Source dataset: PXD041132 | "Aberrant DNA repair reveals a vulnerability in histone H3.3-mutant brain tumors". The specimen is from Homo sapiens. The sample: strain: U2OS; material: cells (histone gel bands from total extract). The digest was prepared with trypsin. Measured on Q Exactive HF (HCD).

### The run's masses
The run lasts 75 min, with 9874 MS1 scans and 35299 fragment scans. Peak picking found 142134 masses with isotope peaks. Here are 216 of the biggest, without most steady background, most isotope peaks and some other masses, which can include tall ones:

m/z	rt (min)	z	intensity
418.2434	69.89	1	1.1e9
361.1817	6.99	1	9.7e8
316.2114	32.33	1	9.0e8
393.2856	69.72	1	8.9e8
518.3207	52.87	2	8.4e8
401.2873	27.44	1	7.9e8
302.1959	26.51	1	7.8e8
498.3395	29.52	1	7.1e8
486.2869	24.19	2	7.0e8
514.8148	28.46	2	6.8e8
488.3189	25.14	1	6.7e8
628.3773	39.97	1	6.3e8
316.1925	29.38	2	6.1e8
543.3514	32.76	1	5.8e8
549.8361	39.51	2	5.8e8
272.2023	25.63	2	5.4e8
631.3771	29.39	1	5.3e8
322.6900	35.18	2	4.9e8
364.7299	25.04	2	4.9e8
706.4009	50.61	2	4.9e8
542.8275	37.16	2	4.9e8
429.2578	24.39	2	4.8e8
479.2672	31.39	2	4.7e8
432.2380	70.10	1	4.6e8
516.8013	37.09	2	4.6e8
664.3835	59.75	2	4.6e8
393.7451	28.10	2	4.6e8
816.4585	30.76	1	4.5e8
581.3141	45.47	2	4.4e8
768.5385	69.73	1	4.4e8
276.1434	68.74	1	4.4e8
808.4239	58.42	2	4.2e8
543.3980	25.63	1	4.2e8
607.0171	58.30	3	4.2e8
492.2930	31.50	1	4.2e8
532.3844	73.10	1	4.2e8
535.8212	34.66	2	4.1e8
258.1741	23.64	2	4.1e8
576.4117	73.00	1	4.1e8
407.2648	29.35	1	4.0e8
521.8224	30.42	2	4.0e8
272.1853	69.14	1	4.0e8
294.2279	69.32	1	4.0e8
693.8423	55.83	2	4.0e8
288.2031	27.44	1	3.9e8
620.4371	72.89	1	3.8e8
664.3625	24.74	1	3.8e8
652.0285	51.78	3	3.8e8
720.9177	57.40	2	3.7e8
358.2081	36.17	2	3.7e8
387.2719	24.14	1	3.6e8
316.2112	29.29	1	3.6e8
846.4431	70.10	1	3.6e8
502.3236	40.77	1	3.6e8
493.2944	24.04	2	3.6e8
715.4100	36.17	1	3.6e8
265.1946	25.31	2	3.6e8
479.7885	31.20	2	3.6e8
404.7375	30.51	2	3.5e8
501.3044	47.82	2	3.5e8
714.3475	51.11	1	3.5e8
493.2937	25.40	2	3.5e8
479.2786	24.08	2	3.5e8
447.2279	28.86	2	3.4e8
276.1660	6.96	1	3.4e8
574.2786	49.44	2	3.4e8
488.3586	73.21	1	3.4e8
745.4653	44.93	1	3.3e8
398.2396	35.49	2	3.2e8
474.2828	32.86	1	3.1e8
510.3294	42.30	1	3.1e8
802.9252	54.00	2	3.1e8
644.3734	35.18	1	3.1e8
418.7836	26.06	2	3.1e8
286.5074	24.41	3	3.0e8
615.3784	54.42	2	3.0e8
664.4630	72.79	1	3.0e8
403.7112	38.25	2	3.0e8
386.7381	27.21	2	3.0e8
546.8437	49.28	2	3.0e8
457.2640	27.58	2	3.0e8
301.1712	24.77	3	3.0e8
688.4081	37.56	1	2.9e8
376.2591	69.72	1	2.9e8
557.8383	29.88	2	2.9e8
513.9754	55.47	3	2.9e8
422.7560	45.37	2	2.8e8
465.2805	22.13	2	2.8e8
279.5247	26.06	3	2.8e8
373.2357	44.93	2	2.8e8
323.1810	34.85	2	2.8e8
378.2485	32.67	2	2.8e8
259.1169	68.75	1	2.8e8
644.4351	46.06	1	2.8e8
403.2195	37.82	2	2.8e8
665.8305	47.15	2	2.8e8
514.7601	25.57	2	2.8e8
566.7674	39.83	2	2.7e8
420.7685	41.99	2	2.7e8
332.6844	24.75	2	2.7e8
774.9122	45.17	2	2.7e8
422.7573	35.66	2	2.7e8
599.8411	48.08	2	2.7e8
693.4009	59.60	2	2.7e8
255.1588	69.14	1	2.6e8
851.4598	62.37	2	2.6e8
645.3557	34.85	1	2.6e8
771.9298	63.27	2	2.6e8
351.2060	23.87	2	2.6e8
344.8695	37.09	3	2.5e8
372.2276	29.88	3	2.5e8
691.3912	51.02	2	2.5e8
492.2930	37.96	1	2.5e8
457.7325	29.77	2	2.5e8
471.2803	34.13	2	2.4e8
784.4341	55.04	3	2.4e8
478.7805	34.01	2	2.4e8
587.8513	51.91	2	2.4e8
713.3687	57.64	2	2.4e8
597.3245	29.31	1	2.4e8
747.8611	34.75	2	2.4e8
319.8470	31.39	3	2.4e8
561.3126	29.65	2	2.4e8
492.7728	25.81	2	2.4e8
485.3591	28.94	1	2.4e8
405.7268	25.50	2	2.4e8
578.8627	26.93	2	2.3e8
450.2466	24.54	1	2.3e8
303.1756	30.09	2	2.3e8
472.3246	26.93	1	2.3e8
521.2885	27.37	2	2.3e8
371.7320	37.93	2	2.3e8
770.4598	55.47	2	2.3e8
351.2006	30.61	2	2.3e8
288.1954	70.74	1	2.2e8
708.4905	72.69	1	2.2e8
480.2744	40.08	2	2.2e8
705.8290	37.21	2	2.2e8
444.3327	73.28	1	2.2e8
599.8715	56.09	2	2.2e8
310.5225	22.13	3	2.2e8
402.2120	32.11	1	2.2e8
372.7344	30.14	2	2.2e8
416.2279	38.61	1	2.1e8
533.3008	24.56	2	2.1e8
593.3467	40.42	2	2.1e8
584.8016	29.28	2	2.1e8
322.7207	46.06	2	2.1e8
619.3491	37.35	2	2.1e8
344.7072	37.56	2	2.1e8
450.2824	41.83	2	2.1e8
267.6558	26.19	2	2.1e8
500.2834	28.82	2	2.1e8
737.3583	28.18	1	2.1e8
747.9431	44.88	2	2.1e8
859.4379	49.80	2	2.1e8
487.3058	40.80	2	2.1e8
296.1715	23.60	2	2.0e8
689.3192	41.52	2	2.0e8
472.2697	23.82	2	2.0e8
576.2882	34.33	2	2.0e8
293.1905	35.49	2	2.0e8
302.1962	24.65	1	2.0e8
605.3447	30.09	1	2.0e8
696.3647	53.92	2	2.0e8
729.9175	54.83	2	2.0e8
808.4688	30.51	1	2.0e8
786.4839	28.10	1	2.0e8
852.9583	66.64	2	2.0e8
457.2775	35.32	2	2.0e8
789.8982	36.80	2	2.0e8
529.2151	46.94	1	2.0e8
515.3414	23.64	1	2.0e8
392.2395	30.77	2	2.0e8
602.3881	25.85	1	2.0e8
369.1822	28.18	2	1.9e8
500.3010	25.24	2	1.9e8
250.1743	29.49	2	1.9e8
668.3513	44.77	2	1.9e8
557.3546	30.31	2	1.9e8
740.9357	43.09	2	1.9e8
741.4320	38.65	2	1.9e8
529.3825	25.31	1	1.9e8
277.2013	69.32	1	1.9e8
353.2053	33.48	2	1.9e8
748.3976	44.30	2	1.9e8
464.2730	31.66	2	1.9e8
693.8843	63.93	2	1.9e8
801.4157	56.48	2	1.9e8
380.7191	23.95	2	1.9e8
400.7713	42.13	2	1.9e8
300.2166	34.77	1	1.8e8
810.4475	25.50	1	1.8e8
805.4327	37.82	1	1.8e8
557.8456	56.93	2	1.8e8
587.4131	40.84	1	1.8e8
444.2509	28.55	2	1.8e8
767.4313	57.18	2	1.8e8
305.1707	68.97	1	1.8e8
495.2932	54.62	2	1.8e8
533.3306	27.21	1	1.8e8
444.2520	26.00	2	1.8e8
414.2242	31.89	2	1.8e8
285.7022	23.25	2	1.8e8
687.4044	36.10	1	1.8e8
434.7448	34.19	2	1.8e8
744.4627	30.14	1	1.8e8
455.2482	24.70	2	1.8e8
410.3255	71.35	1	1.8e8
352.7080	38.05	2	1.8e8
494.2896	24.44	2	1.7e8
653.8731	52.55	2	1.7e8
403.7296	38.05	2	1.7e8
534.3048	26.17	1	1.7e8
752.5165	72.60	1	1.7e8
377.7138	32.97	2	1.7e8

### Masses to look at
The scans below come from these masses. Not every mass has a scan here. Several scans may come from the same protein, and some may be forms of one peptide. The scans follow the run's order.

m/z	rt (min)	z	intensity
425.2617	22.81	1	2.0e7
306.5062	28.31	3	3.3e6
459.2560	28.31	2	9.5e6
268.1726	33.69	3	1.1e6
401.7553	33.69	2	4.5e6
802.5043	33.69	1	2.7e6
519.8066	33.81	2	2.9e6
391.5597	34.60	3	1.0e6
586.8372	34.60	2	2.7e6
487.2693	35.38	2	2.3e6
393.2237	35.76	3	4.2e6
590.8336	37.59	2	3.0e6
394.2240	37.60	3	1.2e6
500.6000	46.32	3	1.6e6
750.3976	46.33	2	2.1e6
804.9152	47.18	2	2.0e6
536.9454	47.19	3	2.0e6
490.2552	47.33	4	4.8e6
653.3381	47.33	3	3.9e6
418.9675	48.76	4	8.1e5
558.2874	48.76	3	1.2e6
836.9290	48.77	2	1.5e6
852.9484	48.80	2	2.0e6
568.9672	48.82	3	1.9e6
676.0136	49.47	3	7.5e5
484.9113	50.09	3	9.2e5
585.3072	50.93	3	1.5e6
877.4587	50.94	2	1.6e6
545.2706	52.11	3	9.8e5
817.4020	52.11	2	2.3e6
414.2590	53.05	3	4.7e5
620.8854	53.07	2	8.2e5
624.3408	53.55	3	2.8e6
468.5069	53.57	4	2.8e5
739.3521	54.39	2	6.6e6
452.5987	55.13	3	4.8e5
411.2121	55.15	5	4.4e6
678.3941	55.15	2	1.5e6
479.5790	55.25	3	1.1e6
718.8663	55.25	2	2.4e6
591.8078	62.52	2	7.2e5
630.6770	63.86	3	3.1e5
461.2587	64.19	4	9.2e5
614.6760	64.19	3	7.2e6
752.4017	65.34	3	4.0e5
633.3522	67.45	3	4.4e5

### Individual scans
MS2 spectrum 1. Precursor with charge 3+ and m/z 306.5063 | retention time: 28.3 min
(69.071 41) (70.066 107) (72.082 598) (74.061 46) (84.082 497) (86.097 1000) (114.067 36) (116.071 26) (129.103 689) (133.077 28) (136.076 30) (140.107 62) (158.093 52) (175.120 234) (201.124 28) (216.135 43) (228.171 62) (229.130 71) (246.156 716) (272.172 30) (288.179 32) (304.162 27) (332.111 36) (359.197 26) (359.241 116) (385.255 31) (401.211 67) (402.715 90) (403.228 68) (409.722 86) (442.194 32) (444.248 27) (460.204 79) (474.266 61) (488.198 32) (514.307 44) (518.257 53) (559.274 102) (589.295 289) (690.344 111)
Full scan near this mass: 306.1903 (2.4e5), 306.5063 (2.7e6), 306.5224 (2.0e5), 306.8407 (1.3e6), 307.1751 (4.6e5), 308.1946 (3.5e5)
Potential peptides:
1. VKTDDIAR [99%]
Protein: Protein FAM98B (FAM98B, Q52LJ0)
Interpreted peaks: 72.082 [Imm-V]; 74.061 [Imm-T]; 84.082 [Imm-K-NH3]; 86.097 [Imm-L/I]; 158.093 [y1-NH3]; 175.120 [y1]; 228.171 [b2]; 229.130 [y2-NH3]; 246.156 [y2]; 332.111 [internal-TDD]; 359.241 [y3]; 401.211 [y7-NH3++]; 409.722 [y7++]; 444.248 [b4]; 460.204 [internal-KTDD]; 474.266 [y4]; 559.274 [b5]; 589.295 [y5]; 690.344 [y6]

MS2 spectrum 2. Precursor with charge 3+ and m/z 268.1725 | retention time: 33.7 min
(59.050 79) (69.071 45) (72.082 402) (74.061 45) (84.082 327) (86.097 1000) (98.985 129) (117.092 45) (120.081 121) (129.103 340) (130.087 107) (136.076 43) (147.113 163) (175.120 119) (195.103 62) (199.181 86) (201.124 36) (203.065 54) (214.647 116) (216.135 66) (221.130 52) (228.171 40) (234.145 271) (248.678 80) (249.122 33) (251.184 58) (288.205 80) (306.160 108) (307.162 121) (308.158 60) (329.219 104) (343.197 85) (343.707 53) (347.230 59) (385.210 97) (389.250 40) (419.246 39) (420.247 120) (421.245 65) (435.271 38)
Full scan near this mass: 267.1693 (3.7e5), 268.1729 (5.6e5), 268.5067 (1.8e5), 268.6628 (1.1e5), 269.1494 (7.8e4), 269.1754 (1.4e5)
Potential peptides:
1. VKDILSK [95%]
Protein: Protein FAM98B (FAM98B, Q52LJ0)
Interpreted peaks: 72.082 [Imm-V]; 74.061 [y1++]; 84.082 [Imm-K-NH3]; 86.097 [Imm-L/I]; 129.103 [y1-H2O]; 130.087 [y1-NH3]; 147.113 [y1]; 201.124 [internal-LS]; 216.135 [y2-H2O]; 228.171 [b2]; 234.145 [y2]; 329.219 [y3-H2O]; 343.197 [b3]; 343.707 [y6-NH3++]; 347.230 [y3]

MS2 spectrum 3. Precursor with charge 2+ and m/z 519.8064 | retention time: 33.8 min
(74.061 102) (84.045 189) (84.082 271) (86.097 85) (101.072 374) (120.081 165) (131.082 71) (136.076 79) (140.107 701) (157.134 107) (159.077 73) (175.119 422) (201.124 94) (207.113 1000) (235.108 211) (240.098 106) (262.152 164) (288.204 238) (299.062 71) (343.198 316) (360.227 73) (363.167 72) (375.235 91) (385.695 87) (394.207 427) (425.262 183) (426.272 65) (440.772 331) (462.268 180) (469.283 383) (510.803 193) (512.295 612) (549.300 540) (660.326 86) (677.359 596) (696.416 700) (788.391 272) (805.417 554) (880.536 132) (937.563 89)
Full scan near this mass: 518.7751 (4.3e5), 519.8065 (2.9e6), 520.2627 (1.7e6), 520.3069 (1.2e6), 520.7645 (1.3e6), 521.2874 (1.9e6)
Potential peptides:
1. TGK(prop)K(prop)SHLR [90%]
Protein: Heparan sulfate 2-O-sulfotransferase 1 (HS2ST1, Q7LGA3)
Interpreted peaks: 74.061 [a1]; 86.097 [Imm-L/I]; 131.082 [a2]; 159.077 [b2]; 175.119 [y1]; 288.204 [y2]; 343.198 [b3]; 425.262 [y3]; 426.272 [internal-GK(prop)K(prop)]; 440.772 [y6++]; 469.283 [y7++]; 510.803 [p-H2O++]; 512.295 [y4]; 696.416 [y5]; 880.536 [y6]; 937.563 [y7]

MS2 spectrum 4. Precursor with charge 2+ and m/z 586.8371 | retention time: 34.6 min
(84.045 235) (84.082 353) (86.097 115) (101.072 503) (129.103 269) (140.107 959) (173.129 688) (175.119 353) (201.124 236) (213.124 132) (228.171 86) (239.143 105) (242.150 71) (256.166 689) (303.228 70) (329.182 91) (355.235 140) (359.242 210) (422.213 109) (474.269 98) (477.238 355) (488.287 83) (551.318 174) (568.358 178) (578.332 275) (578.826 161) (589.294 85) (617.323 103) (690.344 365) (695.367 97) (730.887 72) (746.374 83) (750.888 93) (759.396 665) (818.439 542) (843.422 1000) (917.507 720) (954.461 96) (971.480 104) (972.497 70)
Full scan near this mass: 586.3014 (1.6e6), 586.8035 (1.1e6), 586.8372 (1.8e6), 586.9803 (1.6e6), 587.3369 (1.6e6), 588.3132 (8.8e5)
Relative to scan 1, the neutral mass is about 255.16 Da heavier. Shared peaks include that scan's y1, y3, y4, y5 and y6.
Potential peptides:
1. AK(prop)VKTDDIAR [90%]
Protein: Protein FAM98B (FAM98B, Q52LJ0)
Interpreted peaks: 84.082 [Imm-K-NH3]; 86.097 [Imm-L/I]; 175.119 [y1]; 228.171 [a2]; 239.143 [b2-NH3]; 256.166 [b2]; 355.235 [b3]; 359.242 [y3]; 474.269 [y4]; 551.318 [y9++]; 589.294 [y5]; 690.344 [y6]; 818.439 [y7]; 917.507 [y8]

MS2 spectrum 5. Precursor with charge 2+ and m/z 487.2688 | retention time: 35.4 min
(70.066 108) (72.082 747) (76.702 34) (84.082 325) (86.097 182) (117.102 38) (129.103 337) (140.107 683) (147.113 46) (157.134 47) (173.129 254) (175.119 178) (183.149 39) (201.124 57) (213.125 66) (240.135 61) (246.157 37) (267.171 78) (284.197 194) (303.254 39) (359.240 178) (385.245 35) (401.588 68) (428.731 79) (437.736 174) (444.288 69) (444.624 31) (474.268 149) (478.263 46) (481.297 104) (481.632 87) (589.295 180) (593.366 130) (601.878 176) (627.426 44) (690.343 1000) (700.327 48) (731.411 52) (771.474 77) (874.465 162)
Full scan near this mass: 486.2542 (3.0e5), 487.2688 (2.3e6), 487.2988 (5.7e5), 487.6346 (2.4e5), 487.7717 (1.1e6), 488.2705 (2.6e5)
Compared with scan 1, this peptide measures about 56.03 Da heavier. Recurring here: scan 1's y1, y2, y3, y4, y5 and y6. Moved by the same mass, divided by the ion's charge: scan 1's b2 to 284.197, y7++ to 437.736.
Potential peptides:
1. VK(prop)TDDIAR [90%]
Protein: Protein FAM98B (FAM98B, Q52LJ0)
Interpreted peaks: 72.082 [Imm-V]; 86.097 [Imm-L/I]; 175.119 [y1]; 246.157 [y2]; 267.171 [b2-NH3]; 284.197 [b2]; 359.240 [y3]; 385.245 [b3]; 428.731 [y7-H2O++]; 437.736 [y7++]; 474.268 [y4]; 478.263 [p-H2O++]; 589.295 [y5]; 690.343 [y6]; 874.465 [y7]

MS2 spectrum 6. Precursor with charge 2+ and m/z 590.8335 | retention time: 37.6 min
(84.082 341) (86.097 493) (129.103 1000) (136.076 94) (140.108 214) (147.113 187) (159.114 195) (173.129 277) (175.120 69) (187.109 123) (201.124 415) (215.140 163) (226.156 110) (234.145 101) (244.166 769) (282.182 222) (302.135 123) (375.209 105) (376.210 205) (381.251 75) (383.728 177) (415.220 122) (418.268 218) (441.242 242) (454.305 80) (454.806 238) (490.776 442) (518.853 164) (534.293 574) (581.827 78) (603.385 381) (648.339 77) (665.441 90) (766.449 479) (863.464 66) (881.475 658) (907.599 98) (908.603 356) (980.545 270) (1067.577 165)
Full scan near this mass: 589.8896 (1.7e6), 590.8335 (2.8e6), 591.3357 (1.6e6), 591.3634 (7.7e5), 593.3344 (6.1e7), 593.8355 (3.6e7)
Potential peptides:
1. LSVDYGKK(prop)SK [85%]
2. something unlisted [15%]
Protein: Tubulin alpha-1A chain (TUBA1A, Q71U36) (or a close relative)
Interpreted peaks: 84.082 [Imm-K-NH3]; 86.097 [Imm-L/I]; 129.103 [y1-H2O]; 136.076 [Imm-Y]; 147.113 [y1]; 159.114 [internal-SV-CO]; 173.129 [a2]; 187.109 [internal-SV]; 201.124 [b2]; 234.145 [y2]; 282.182 [b3-H2O]; 302.135 [internal-SVD]; 383.728 [y6++]; 415.220 [b4]; 418.268 [y3]; 441.242 [y7++]; 490.776 [y8++]; 534.293 [y9++]; 581.827 [p-H2O++]; 603.385 [y5]; 766.449 [y6]; 863.464 [y7-H2O]; 881.475 [y7]; 980.545 [y8]; 1067.577 [y9]

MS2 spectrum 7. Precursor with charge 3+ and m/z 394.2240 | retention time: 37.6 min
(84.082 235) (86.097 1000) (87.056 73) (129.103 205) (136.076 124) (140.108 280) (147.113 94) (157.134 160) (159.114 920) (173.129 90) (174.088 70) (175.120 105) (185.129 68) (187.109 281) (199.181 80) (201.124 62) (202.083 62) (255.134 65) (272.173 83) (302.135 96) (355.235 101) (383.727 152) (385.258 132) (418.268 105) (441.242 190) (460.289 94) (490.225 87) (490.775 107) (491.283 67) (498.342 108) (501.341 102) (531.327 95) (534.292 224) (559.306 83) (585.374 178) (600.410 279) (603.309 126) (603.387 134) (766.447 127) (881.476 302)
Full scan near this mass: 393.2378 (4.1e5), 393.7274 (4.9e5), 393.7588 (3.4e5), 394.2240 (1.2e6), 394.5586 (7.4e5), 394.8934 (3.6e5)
Same neutral mass as scan 6, in a different charge state and at about the same time. Shared peaks include that scan's y3, y5, y6, y6++, y7, y7++, y8++ and y9++.
Potential peptides:
1. LSVDYGKK(prop)SK [85%]
2. something unlisted [15%]
Protein: Tubulin alpha-1A chain (TUBA1A, Q71U36) (or a close relative)
Interpreted peaks: 84.082 [Imm-K-NH3]; 86.097 [Imm-L/I]; 129.103 [y1-H2O]; 136.076 [Imm-Y]; 147.113 [y1]; 159.114 [internal-SV-CO]; 173.129 [a2]; 187.109 [internal-SV]; 201.124 [b2]; 302.135 [internal-SVD]; 383.727 [y6++]; 418.268 [y3]; 441.242 [y7++]; 490.775 [y8++]; 534.292 [y9++]; 585.374 [y5-H2O]; 603.387 [y5]; 766.447 [y6]; 881.476 [y7]

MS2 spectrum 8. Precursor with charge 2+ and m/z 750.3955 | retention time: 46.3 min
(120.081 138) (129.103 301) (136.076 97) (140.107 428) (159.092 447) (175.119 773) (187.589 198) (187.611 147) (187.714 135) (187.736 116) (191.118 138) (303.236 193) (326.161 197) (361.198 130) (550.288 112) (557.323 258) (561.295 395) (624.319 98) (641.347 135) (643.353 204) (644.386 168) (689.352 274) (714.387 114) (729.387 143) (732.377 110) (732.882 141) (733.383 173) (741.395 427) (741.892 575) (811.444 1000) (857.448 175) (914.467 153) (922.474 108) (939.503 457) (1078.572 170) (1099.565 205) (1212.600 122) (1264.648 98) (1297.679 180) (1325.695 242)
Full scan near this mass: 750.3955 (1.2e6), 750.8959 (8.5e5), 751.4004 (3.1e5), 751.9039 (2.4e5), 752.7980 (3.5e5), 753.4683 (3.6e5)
Potential peptides:
1. AFWRQPAGPGSGIR [99%]
Protein: Inactive C-alpha-formylglycine-generating enzyme 2 (SUMF2, Q8NBJ7)
Interpreted peaks: 120.081 [Imm-F]; 159.092 [Imm-W]; 175.119 [y1]; 191.118 [a2]; 561.295 [b4]; 641.347 [y12++]; 643.353 [y7]; 689.352 [b5]; 714.387 [y8]; 741.395 [p-H2O++]; 741.892 [p-NH3++]; 811.444 [y9]; 857.448 [b7]; 914.467 [b8]; 922.474 [y10-NH3]; 939.503 [y10]; 1078.572 [y11-NH3]; 1212.600 [b12]; 1264.648 [y12-NH3]

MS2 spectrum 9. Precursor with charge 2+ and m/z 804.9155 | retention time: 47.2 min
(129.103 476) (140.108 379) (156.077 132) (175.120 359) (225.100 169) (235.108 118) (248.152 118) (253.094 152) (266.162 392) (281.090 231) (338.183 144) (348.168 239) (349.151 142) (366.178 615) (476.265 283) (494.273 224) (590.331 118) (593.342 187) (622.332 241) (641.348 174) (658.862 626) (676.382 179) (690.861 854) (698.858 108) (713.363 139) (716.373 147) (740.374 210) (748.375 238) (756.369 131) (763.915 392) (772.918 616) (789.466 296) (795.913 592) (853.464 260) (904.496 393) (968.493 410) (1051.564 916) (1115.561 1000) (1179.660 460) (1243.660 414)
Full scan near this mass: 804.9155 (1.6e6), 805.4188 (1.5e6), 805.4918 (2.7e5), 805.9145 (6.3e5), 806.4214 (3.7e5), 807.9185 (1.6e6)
Potential peptides:
1. LDHKFDLM(ox)YAK(prop)R [85%]
2. something unlisted [15%]
Protein: Tubulin alpha-1A chain (TUBA1A, Q71U36) (or a close relative)
Interpreted peaks: 175.120 [y1]; 225.100 [internal-DH-CO]; 235.108 [internal-YA]; 253.094 [internal-DH]; 266.162 [internal-HK]; 338.183 [a3]; 348.168 [b3-H2O]; 366.178 [b3]; 476.265 [b4-H2O]; 494.273 [b4]; 590.331 [y9-CH4SO++]; 593.342 [y4]; 622.332 [y9++]; 641.348 [b5]; 658.862 [y10-CH4SO++]; 676.382 [y5-CH4SO]; 690.861 [y10++]; 716.373 [y11-CH4SO++]; 740.374 [y5]; 748.375 [y11++]; 756.369 [b6]; 772.918 [p-CH4SO++]; 789.466 [y6-CH4SO]; 795.913 [p-H2O++]; 853.464 [y6]; 904.496 [y7-CH4SO]; 968.493 [y7]; 1051.564 [y8-CH4SO]; 1115.561 [y8]; 1179.660 [y9-CH4SO]; 1243.660 [y9]

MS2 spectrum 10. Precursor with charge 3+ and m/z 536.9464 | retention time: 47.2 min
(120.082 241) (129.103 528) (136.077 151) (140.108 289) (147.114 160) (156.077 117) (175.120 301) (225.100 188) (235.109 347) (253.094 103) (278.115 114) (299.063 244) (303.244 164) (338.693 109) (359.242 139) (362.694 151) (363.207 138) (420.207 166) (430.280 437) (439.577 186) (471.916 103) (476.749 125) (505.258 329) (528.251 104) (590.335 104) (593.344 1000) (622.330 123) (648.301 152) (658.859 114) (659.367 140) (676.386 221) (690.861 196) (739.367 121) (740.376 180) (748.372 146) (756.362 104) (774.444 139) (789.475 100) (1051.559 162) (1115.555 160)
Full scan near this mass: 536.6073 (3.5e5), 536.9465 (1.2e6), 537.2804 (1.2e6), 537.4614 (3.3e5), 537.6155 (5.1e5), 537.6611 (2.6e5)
The same neutral mass as scan 9, in a different charge state and at about the same time. Shared peaks include that scan's b6, y1, y4, y5, y8, y9++, y10++ and y11++.
Potential peptides:
1. LDHKFDLM(ox)YAK(prop)R [90%]
Protein: Tubulin alpha-1A chain (TUBA1A, Q71U36) (or a close relative)
Interpreted peaks: 120.082 [Imm-F]; 136.077 [Imm-Y]; 175.120 [y1]; 225.100 [internal-DH-CO]; 235.109 [internal-YA]; 253.094 [internal-DH]; 359.242 [y2]; 430.280 [y3]; 590.335 [y9-CH4SO++]; 593.344 [y4]; 622.330 [y9++]; 658.859 [y10-CH4SO++]; 690.861 [y10++]; 739.367 [y11-H2O++]; 740.376 [y5]; 748.372 [y11++]; 756.362 [b6]; 1051.559 [y8-CH4SO]; 1115.555 [y8]

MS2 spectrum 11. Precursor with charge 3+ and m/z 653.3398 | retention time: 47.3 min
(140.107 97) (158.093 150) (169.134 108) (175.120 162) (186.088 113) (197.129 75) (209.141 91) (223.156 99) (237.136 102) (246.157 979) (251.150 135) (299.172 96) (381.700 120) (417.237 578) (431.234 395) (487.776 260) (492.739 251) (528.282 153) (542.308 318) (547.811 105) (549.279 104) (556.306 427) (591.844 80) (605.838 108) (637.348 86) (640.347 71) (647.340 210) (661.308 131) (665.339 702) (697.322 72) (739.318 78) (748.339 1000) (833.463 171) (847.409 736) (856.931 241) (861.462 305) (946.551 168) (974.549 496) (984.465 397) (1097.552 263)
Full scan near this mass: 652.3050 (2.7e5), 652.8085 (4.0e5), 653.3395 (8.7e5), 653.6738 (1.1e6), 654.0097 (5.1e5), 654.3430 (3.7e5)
Potential peptides:
1. ERLEHPVLHVSWNDAR [99%]
Protein: Inactive C-alpha-formylglycine-generating enzyme 2 (SUMF2, Q8NBJ7)
Interpreted peaks: 158.093 [y1-NH3]; 169.134 [internal-PV-CO]; 175.120 [y1]; 197.129 [internal-PV]; 209.141 [internal-HV-CO]; 223.156 [internal-LH-CO]; 237.136 [internal-HV]; 246.157 [y2]; 251.150 [internal-LH]; 381.700 [b6++]; 431.234 [b7++]; 487.776 [b8++]; 492.739 [y8++]; 528.282 [b4]; 549.279 [y9++]; 556.306 [b9++]; 605.838 [b10++]; 637.348 [a5]; 640.347 [b11-H2O++]; 647.340 [y11++]; 661.308 [y5]; 665.339 [b5]; 748.339 [y6]; 833.463 [a7]; 847.409 [y7]; 856.931 [b14++]; 861.462 [b7]; 946.551 [a8]; 974.549 [b8]; 984.465 [y8]; 1097.552 [y9]

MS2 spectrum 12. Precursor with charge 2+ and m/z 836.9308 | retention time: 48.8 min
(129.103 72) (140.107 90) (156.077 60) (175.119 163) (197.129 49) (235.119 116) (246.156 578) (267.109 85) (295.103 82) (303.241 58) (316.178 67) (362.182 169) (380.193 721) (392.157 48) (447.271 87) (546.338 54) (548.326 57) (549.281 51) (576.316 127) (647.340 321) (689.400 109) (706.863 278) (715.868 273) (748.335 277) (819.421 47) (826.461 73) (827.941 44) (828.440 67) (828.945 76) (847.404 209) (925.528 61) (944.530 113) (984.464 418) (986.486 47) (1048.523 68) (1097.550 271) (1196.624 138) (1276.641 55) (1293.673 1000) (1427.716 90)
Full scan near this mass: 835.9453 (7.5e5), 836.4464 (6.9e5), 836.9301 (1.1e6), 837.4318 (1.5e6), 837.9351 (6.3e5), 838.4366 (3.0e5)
Relative to scan 11, the neutral mass is about 285.15 Da lighter. The peaks in common include that scan's y1, y2, y6, y7, y8, y9, y9++ and y11++. Moved by the same mass: that scan's b5 to 380.193 (b3 here), b7 to 576.316 (b5 here), b8 to 689.400 (b6 here).
Potential peptides:
1. LEHPVLHVSWNDAR [99%]
Protein: Inactive C-alpha-formylglycine-generating enzyme 2 (SUMF2, Q8NBJ7)
Interpreted peaks: 175.119 [y1]; 197.129 [internal-PV]; 235.119 [internal-HP]; 246.156 [y2]; 267.109 [internal-EH]; 362.182 [b3-H2O]; 380.193 [b3]; 447.271 [internal-HPVL]; 546.338 [internal-PVLHV]; 549.281 [y9++]; 576.316 [b5]; 647.340 [y11++]; 689.400 [b6]; 706.863 [y12-H2O++]; 715.868 [y12++]; 748.335 [y6]; 826.461 [b7]; 847.404 [y7]; 925.528 [b8]; 984.464 [y8]; 1097.550 [y9]; 1196.624 [y10]; 1276.641 [y11-NH3]; 1293.673 [y11]; 1427.716 [b12]

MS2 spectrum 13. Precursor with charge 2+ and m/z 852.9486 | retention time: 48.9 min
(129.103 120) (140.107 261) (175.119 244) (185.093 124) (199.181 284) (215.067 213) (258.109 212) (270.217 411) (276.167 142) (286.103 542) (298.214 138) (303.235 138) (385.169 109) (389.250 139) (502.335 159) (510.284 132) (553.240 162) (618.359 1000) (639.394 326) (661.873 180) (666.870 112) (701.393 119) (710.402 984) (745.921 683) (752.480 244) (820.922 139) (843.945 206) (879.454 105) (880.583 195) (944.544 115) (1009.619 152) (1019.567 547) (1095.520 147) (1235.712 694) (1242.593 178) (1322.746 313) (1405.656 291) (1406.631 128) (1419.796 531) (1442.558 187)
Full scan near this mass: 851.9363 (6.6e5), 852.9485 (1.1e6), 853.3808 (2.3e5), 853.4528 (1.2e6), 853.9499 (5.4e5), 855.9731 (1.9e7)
Potential peptides:
1. (ac)-GDAPSPEEKLHLITR [99%]
Protein: Tyrosine--tRNA ligase, cytoplasmic (YARS1, P54577)
Interpreted peaks: 175.119 [y1]; 185.093 [internal-PS]; 215.067 [b2]; 258.109 [a3]; 276.167 [y2]; 286.103 [b3]; 389.250 [y3]; 502.335 [y4]; 618.359 [y10++]; 639.394 [y5]; 661.873 [y11++]; 701.393 [y12-H2O++]; 710.402 [y12++]; 745.921 [y13++]; 752.480 [y6]; 843.945 [p-H2O++]; 1009.619 [y8]; 1235.712 [y10]; 1322.746 [y11]; 1419.796 [y12]

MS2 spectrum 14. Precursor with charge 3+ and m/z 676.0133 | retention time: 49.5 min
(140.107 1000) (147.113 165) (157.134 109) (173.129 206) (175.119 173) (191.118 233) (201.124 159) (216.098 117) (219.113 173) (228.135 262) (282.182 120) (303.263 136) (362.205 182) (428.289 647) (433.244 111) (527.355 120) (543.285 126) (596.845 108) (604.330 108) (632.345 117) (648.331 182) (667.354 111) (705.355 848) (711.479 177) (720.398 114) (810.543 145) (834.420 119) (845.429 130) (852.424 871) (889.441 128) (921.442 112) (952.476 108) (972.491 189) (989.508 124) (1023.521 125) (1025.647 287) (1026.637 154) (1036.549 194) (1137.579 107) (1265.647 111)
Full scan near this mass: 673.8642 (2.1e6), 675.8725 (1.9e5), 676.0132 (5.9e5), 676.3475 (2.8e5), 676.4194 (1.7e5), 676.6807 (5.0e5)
Potential peptides:
1. FASAAK(prop)EGATK(prop)FGSQASQK [85%]
2. something unlisted [15%]
Protein: ADP-ribosylation factor GTPase-activating protein 1 (ARFGAP1, Q8N6T3)
Interpreted peaks: 147.113 [y1]; 191.118 [a2]; 216.098 [internal-SQ]; 219.113 [b2]; 362.205 [y3]; 433.244 [y4]; 543.285 [y5-H2O]; 632.345 [b6]; 648.331 [y6]; 705.355 [y7]; 834.420 [y8-H2O]; 852.424 [y8]; 889.441 [b9]; 972.491 [b10-H2O]; 1036.549 [y9]; 1137.579 [y10]; 1265.647 [y12]

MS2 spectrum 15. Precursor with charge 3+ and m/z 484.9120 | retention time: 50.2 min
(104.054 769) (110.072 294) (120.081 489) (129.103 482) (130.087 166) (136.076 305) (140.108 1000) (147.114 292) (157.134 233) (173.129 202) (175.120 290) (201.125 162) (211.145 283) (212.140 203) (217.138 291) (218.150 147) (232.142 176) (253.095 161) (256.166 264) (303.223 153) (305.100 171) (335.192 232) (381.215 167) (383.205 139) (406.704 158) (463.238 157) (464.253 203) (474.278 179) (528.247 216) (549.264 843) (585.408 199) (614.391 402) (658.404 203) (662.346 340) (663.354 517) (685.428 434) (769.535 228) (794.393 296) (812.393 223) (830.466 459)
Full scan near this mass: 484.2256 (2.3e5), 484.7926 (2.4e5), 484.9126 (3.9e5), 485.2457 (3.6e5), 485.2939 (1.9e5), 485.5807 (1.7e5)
Potential peptides:
1. LDHK(prop)FDLM(ox)YAK [70%]
2. something unlisted [30%]
Protein: Tubulin alpha-1A chain (TUBA1A, Q71U36) (or a close relative), if the peptide is right
Interpreted peaks: 104.054 [Imm-M]; 110.072 [Imm-H]; 120.081 [Imm-F]; 129.103 [y1-H2O]; 130.087 [y1-NH3]; 136.076 [Imm-Y]; 147.114 [y1]; 201.125 [a2]; 218.150 [y2]; 381.215 [y3]; 406.704 [b6++]; 463.238 [b7++]; 464.253 [y4-CH4SO]; 528.247 [y4]; 794.393 [b6-H2O]; 812.393 [b6]

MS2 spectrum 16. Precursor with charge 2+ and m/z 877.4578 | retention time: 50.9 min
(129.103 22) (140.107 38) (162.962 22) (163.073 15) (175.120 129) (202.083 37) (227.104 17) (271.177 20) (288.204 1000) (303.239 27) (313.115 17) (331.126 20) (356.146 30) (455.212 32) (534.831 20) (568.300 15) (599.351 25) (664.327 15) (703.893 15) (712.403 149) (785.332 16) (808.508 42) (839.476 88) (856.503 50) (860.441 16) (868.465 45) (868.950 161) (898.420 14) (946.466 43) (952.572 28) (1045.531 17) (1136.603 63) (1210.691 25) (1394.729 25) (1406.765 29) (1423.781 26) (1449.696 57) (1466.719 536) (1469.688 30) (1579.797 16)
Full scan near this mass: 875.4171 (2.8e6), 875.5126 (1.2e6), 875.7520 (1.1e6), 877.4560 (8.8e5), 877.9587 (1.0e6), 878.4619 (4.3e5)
Potential peptides:
1. NSEPEEVIPSRLDIR [99%]
Protein: Tyrosine--tRNA ligase, cytoplasmic (YARS1, P54577)
Interpreted peaks: 175.120 [y1]; 202.083 [b2]; 227.104 [internal-EP]; 271.177 [y2-NH3]; 288.204 [y2]; 313.115 [b3-H2O]; 331.126 [b3]; 356.146 [internal-EPE]; 455.212 [internal-PEEV]; 534.831 [y9++]; 568.300 [internal-PEEVI]; 599.351 [y10++]; 703.893 [y12-NH3++]; 712.403 [y12++]; 785.332 [b7]; 839.476 [y7-NH3]; 856.503 [y7]; 868.465 [p-H2O++]; 868.950 [p-NH3++]; 898.420 [b8]; 952.572 [y8-NH3]; 1406.765 [y12-NH3]; 1423.781 [y12]; 1449.696 [b13-NH3]; 1466.719 [b13]; 1579.797 [b14]

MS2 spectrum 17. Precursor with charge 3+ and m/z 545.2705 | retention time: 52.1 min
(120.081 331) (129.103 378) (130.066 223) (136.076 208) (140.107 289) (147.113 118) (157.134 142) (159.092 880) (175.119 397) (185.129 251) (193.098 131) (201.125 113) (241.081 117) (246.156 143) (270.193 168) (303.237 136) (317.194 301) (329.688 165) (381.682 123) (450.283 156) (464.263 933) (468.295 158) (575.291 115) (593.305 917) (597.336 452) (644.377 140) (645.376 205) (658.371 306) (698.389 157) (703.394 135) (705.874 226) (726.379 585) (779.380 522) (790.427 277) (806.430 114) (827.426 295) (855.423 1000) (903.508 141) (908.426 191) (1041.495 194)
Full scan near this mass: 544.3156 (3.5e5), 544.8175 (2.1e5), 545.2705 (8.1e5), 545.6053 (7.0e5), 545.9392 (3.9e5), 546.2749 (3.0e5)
Potential peptides:
1. RLPTEEEWEFAAR [99%]
Protein: Inactive C-alpha-formylglycine-generating enzyme 2 (SUMF2, Q8NBJ7)
Interpreted peaks: 120.081 [Imm-F]; 159.092 [Imm-W]; 175.119 [y1]; 246.156 [y2]; 270.193 [b2]; 317.194 [y3]; 381.682 [y6-NH3++]; 450.283 [b4-H2O]; 464.263 [y4]; 468.295 [b4]; 575.291 [y5-H2O]; 593.305 [y5]; 597.336 [b5]; 698.389 [a6]; 726.379 [b6]; 779.380 [y6]; 827.426 [a7]; 855.423 [b7]; 908.426 [y7]; 1041.495 [b8]

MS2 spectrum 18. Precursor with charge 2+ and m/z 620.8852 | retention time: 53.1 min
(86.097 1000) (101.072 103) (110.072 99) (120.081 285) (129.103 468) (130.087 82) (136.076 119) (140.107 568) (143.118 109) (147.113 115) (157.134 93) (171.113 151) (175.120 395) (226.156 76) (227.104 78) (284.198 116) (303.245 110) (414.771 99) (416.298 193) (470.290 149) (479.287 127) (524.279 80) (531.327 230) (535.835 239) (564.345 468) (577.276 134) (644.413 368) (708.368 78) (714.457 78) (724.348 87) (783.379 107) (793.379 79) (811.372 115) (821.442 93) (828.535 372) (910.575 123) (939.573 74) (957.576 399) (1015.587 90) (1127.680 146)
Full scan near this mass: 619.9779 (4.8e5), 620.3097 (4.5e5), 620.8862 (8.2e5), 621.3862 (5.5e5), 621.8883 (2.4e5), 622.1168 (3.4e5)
Potential peptides:
1. LGLEK(prop)LDLKR [90%]
Protein: NF-kappa-B essential modulator (IKBKG, Q9Y6K9)
Interpreted peaks: 86.097 [Imm-L/I]; 143.118 [a2]; 171.113 [b2]; 175.120 [y1]; 284.198 [b3]; 414.771 [y6++]; 416.298 [y3]; 470.290 [y7-H2O++]; 479.287 [y7++]; 531.327 [y4]; 535.835 [y8++]; 564.345 [y9++]; 644.413 [y5]; 828.535 [y6]; 939.573 [y7-H2O]; 957.576 [y7]; 1127.680 [y9]

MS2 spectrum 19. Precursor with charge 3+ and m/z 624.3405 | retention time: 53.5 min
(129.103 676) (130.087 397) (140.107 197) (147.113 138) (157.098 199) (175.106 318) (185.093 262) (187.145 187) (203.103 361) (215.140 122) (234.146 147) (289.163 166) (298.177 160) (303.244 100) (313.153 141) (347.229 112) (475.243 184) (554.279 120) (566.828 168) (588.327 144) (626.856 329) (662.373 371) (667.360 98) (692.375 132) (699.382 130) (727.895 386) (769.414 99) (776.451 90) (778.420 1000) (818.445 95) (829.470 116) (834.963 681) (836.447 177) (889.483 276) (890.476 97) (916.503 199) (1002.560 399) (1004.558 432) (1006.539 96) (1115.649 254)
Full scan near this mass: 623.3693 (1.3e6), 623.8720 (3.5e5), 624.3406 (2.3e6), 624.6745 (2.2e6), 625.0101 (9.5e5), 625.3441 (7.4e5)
Potential peptides:
1. TTITMAHLLAAREDLSK [99%]
Protein: Protein FAM98B (FAM98B, Q52LJ0)
Interpreted peaks: 129.103 [y1-H2O]; 130.087 [y1-NH3]; 147.113 [y1]; 175.106 [a2]; 185.093 [b2-H2O]; 187.145 [internal-TI-CO]; 203.103 [b2]; 215.140 [internal-TI]; 234.146 [y2]; 298.177 [b3-H2O]; 347.229 [y3]; 626.856 [y11++]; 662.373 [y12++]; 727.895 [y13++]; 769.414 [y14-H2O++]; 778.420 [y14++]; 818.445 [y7]; 834.963 [y15++]; 889.483 [y8]; 1002.560 [y9]; 1115.649 [y10]

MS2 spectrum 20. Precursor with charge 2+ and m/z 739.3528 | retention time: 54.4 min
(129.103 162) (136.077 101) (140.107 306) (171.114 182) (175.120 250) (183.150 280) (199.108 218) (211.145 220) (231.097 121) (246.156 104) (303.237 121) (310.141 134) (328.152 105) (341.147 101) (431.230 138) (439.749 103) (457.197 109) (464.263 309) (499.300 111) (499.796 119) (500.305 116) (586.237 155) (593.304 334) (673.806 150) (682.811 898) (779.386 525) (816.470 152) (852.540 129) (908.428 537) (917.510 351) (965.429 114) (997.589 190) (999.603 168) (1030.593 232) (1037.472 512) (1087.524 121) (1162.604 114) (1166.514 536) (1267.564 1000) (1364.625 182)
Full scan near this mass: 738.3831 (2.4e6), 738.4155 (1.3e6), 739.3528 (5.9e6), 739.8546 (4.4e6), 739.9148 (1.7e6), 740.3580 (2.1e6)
Relative to scan 17, this peptide measures about 156.10 Da lighter. Recurring here: that scan's y1, y2, y4, y5, y6 and y7.
Potential peptides:
1. LPTEEEWEFAAR [99%]
Protein: Inactive C-alpha-formylglycine-generating enzyme 2 (SUMF2, Q8NBJ7)
Interpreted peaks: 171.114 [internal-PT-CO]; 175.120 [y1]; 183.150 [a2]; 199.108 [internal-PT]; 211.145 [b2]; 231.097 [internal-TE]; 246.156 [y2]; 310.141 [internal-PTE-H2O]; 328.152 [internal-PTE]; 457.197 [internal-PTEE]; 464.263 [y4]; 586.237 [internal-PTEEE]; 593.304 [y5]; 673.806 [y11-H2O++]; 682.811 [y11++]; 779.386 [y6]; 908.428 [y7]; 1037.472 [y8]; 1166.514 [y9]; 1267.564 [y10]; 1364.625 [y11]

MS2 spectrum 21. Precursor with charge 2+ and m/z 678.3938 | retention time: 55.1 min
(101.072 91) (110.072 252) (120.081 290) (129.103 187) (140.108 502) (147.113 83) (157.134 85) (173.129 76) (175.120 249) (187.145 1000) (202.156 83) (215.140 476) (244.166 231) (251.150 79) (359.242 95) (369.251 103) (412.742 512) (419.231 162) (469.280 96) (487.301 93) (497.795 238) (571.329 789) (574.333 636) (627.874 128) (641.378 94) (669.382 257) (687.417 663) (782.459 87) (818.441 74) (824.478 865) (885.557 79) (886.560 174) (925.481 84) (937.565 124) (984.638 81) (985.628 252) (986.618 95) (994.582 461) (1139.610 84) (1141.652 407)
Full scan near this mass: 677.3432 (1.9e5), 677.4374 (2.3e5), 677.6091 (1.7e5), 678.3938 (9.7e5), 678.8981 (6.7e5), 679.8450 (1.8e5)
Potential peptides:
1. TLFGLHLSQK(prop)R [90%]
Protein: Bifunctional purine biosynthesis protein ATIC (ATIC, P31939)
Interpreted peaks: 101.072 [Imm-Q]; 110.072 [Imm-H]; 120.081 [Imm-F]; 175.120 [y1]; 187.145 [a2]; 215.140 [b2]; 251.150 [internal-LH]; 359.242 [y2]; 412.742 [y6++]; 419.231 [b4]; 469.280 [y7++]; 487.301 [y3]; 497.795 [y8++]; 571.329 [y9++]; 574.333 [y4]; 627.874 [y10++]; 687.417 [y5]; 782.459 [b7]; 824.478 [y6]; 937.565 [y7]; 994.582 [y8]; 1141.652 [y9]

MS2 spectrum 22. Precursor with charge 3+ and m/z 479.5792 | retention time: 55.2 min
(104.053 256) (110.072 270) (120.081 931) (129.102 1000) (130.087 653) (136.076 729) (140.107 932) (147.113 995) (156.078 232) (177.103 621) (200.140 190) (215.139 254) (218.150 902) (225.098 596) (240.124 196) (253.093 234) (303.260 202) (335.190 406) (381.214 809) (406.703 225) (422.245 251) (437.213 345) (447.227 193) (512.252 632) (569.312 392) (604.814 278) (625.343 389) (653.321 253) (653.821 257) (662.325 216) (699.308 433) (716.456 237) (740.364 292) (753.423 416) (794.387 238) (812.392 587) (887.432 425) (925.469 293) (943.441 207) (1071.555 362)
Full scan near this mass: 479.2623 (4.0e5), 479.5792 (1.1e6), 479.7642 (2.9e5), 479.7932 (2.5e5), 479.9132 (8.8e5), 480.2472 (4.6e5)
Against scan 9, this peptide measures about 172.10 Da lighter. Shifted by that mass, divided by the ion's charge: scan 9's y9 to 1071.555 (y8 here), y10++ to 604.814 (y9++ here), y11++ to 662.325 (y10++ here).
Potential peptides:
1. LDHK(prop)FDLMYAK [90%]
Protein: Tubulin alpha-1A chain (TUBA1A, Q71U36) (or a close relative)
Interpreted peaks: 104.053 [Imm-M]; 110.072 [Imm-H]; 120.081 [Imm-F]; 129.102 [y1-H2O]; 130.087 [y1-NH3]; 136.076 [Imm-Y]; 147.113 [y1]; 200.140 [y2-H2O]; 218.150 [y2]; 225.098 [internal-DH-CO]; 253.093 [internal-DH]; 381.214 [y3]; 406.703 [b6++]; 437.213 [internal-DHK(prop)]; 447.227 [internal-K(prop)FD]; 512.252 [y4]; 604.814 [y9++]; 625.343 [y5]; 653.321 [y10-H2O++]; 653.821 [y10-NH3++]; 662.325 [y10++]; 740.364 [y6]; 794.387 [b6-H2O]; 812.392 [b6]; 887.432 [y7]; 925.469 [b7]; 1071.555 [y8]

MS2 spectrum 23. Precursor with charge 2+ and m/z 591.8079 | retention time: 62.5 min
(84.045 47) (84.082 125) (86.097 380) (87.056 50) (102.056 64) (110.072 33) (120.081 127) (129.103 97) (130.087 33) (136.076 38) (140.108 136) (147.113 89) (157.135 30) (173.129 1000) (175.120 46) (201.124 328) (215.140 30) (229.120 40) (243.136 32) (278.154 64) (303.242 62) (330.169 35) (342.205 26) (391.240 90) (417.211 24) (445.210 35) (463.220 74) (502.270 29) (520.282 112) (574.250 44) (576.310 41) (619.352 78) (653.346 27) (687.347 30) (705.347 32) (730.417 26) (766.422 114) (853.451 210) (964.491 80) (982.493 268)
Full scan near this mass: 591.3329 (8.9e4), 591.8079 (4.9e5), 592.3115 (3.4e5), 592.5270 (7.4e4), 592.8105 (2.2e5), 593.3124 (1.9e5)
Potential peptides:
1. SLESFVELMK [99%]
Protein: Keratin, type II cytoskeletal 80 (KRT80, Q6KB66) (or a close relative), a common contaminant
Interpreted peaks: 84.045 [Imm-E-H2O]; 84.082 [Imm-K-NH3]; 86.097 [Imm-L/I]; 102.056 [Imm-E]; 120.081 [Imm-F]; 129.103 [y1-H2O]; 130.087 [y1-NH3]; 147.113 [y1]; 173.129 [a2]; 201.124 [b2]; 215.140 [internal-LE-CO]; 229.120 [internal-VE]; 243.136 [internal-LE]; 278.154 [y2]; 330.169 [b3]; 342.205 [internal-VEL]; 391.240 [y3]; 463.220 [internal-ESFV]; 502.270 [y4-H2O]; 520.282 [y4]; 619.352 [y5]; 766.422 [y6]; 853.451 [y7]; 964.491 [y8-H2O]; 982.493 [y8]

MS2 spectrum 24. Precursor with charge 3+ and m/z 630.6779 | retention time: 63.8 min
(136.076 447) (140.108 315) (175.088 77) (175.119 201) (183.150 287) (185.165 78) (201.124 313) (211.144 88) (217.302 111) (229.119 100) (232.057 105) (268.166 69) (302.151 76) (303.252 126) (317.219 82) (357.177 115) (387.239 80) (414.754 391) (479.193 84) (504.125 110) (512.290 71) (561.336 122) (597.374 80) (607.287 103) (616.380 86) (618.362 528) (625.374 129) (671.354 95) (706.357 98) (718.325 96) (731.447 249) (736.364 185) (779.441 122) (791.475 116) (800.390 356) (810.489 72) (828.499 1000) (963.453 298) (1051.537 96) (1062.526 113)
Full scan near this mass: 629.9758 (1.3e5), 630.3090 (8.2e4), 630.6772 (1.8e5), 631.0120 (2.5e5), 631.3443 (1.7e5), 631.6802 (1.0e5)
Potential peptides:
1. DIQKWEYVPLGPFLGK [99%]
Protein: Fumarylacetoacetase (FAH, P16930)
Interpreted peaks: 136.076 [Imm-Y]; 183.150 [internal-PL-CO]; 201.124 [a2]; 211.144 [internal-PL]; 229.119 [b2]; 268.166 [internal-PLG]; 302.151 [internal-GPF]; 317.219 [y3]; 357.177 [b3]; 414.754 [y8++]; 479.193 [internal-WEY]; 512.290 [internal-PLGPF]; 561.336 [y5]; 607.287 [internal-KWEY]; 618.362 [y6]; 625.374 [internal-PLGPFL]; 671.354 [b5]; 731.447 [y7]; 800.390 [b6]; 828.499 [y8]; 963.453 [b7]; 1062.526 [b8]

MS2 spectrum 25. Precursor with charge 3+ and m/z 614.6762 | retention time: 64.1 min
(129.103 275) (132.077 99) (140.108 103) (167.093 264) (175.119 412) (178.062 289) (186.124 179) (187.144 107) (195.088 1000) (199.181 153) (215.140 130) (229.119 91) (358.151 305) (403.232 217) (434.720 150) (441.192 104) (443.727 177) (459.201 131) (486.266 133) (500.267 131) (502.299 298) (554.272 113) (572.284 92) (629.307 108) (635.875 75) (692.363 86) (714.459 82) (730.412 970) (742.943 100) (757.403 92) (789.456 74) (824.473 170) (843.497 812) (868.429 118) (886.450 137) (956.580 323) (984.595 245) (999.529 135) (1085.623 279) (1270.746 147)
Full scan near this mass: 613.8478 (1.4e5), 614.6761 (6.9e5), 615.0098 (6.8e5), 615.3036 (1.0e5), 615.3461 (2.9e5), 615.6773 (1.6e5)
Potential peptides:
1. GHYTIGKEIIDLVLDR [99%]
Protein: Tubulin alpha-1A chain (TUBA1A, Q71U36) (or a close relative)
Interpreted peaks: 167.093 [a2]; 175.119 [y1]; 186.124 [internal-GK]; 187.144 [internal-TI-CO]; 195.088 [b2]; 215.140 [internal-TI]; 229.119 [internal-ID]; 358.151 [b3]; 403.232 [y3]; 434.720 [b8-H2O++]; 441.192 [b4-H2O]; 443.727 [b8++]; 459.201 [b4]; 500.267 [b9++]; 502.299 [y4]; 554.272 [b5-H2O]; 572.284 [b5]; 629.307 [b6]; 635.875 [y11++]; 730.412 [y6]; 742.943 [y13++]; 757.403 [b7]; 824.473 [y14++]; 843.497 [y7]; 868.429 [b8-H2O]; 886.450 [b8]; 956.580 [y8]; 999.529 [b9]; 1085.623 [y9]; 1270.746 [y11]

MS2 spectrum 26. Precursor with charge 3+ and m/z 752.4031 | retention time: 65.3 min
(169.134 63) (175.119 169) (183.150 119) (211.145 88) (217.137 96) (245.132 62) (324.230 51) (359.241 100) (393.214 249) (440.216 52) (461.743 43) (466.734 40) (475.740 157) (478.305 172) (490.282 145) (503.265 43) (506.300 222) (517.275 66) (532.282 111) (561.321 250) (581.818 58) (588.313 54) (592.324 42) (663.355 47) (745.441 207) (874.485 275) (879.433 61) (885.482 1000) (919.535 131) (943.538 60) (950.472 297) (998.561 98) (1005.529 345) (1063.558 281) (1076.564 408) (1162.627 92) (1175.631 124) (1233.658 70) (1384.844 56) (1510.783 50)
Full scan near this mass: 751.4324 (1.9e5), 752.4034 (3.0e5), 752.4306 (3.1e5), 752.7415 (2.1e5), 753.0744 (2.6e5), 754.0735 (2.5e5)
Potential peptides:
1. SYNRMAKVLLEFEVLFHR selected as M+3 [55%]
2. something unlisted [45%]
Protein: Dynein axonemal heavy chain 5 (DNAH5, Q8TE73), if the peptide is right
Interpreted peaks: 175.119 [y1]; 466.734 [b8-H2O++]; 475.740 [b8++]; 532.282 [b9++]; 950.472 [b8]; 1063.558 [b9]

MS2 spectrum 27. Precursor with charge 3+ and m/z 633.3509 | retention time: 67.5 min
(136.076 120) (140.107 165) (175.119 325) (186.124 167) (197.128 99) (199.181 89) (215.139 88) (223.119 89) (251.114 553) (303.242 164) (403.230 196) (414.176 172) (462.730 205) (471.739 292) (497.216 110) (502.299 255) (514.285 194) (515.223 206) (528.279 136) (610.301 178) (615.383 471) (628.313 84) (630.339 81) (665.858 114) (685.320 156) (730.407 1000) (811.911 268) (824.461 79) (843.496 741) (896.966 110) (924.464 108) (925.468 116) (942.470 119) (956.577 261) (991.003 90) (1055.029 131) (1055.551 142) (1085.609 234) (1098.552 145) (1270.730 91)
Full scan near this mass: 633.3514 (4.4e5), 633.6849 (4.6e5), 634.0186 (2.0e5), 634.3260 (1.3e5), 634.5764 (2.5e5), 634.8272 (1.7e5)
Potential peptides: none found

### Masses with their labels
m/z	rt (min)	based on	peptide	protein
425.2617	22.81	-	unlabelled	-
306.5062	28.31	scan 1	VKTDDIAR	FAM98B
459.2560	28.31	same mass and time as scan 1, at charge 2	VKTDDIAR	FAM98B
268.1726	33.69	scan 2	VKDILSK	FAM98B
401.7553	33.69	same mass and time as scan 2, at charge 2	VKDILSK	FAM98B
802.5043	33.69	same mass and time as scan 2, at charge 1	VKDILSK	FAM98B
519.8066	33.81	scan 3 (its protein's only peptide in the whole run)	TGK(prop)K(prop)SHLR	HS2ST1 (rests on one peptide)
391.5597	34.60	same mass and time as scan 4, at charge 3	AK(prop)VKTDDIAR	FAM98B
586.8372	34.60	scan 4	AK(prop)VKTDDIAR	FAM98B
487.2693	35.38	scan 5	VK(prop)TDDIAR	FAM98B
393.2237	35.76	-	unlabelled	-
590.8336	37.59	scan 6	LSVDYGKK(prop)SK	TUBA1A (or a close relative)
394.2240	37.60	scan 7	LSVDYGKK(prop)SK	TUBA1A (or a close relative)
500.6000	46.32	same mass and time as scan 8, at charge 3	AFWRQPAGPGSGIR	SUMF2
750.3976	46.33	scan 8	AFWRQPAGPGSGIR	SUMF2
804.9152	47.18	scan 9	LDHKFDLM(ox)YAK(prop)R	TUBA1A (or a close relative)
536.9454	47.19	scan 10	LDHKFDLM(ox)YAK(prop)R	TUBA1A (or a close relative)
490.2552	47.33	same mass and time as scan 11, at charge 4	ERLEHPVLHVSWNDAR	SUMF2
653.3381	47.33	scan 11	ERLEHPVLHVSWNDAR	SUMF2
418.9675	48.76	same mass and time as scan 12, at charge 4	LEHPVLHVSWNDAR	SUMF2
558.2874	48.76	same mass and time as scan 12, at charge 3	LEHPVLHVSWNDAR	SUMF2
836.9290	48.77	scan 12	LEHPVLHVSWNDAR	SUMF2
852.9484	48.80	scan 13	(ac)-GDAPSPEEKLHLITR	YARS1
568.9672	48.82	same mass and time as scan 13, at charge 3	(ac)-GDAPSPEEKLHLITR	YARS1
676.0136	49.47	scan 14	FASAAK(prop)EGATK(prop)FGSQASQK	ARFGAP1
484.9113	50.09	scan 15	LDHK(prop)FDLM(ox)YAK (uncertain)	TUBA1A (or a close relative), if the peptide is right
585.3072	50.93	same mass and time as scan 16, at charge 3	NSEPEEVIPSRLDIR	YARS1
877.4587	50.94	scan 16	NSEPEEVIPSRLDIR	YARS1
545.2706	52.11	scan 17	RLPTEEEWEFAAR	SUMF2
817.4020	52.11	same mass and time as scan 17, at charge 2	RLPTEEEWEFAAR	SUMF2
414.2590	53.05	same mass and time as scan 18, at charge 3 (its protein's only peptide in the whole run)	LGLEK(prop)LDLKR	IKBKG (rests on one peptide)
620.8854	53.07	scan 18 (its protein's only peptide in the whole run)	LGLEK(prop)LDLKR	IKBKG (rests on one peptide)
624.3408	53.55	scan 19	TTITMAHLLAAREDLSK	FAM98B
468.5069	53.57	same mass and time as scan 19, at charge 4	TTITMAHLLAAREDLSK	FAM98B
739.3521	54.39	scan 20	LPTEEEWEFAAR	SUMF2
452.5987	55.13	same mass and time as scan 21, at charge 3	TLFGLHLSQK(prop)R	ATIC
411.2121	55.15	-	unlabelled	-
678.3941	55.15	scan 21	TLFGLHLSQK(prop)R	ATIC
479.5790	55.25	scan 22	LDHK(prop)FDLMYAK	TUBA1A (or a close relative)
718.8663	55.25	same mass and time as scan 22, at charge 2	LDHK(prop)FDLMYAK	TUBA1A (or a close relative)
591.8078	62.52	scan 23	SLESFVELMK	KRT80 (or a close relative), a contaminant
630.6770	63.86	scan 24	DIQKWEYVPLGPFLGK	FAH
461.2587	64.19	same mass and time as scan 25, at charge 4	GHYTIGKEIIDLVLDR	TUBA1A (or a close relative)
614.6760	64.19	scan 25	GHYTIGKEIIDLVLDR	TUBA1A (or a close relative)
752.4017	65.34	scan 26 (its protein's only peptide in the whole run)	SYNRMAKVLLEFEVLFHR selected as M+3 (uncertain)	DNAH5, if the peptide is right (rests on one peptide)
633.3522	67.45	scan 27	unlabelled	-

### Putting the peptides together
- Scans 1, 2, 4, 5 and 19: 4 peptides of Protein FAM98B (FAM98B, Q52LJ0). These scans cover residues 178-184, 242-251 and 264-280 of its 433 residues.
- Scans 6, 7, 9, 10, 22 and 25: 4 peptides of Tubulin alpha-1A chain (TUBA1A, Q71U36). These scans cover residues 106-121, 157-166 and 391-402 of its 451 residues. Each could also come from a close relative. Scan 15 may belong here too.
- Scans 8, 11, 12, 17 and 20: 5 peptides of Inactive C-alpha-formylglycine-generating enzyme 2 (SUMF2, Q8NBJ7). These scans cover residues 124-153 and 162-174 of its 301 residues.
- Scans 13 and 16: 2 peptides of Tyrosine--tRNA ligase, cytoplasmic (YARS1, P54577). These scans cover residues 2-16 and 357-371 of its 528 residues.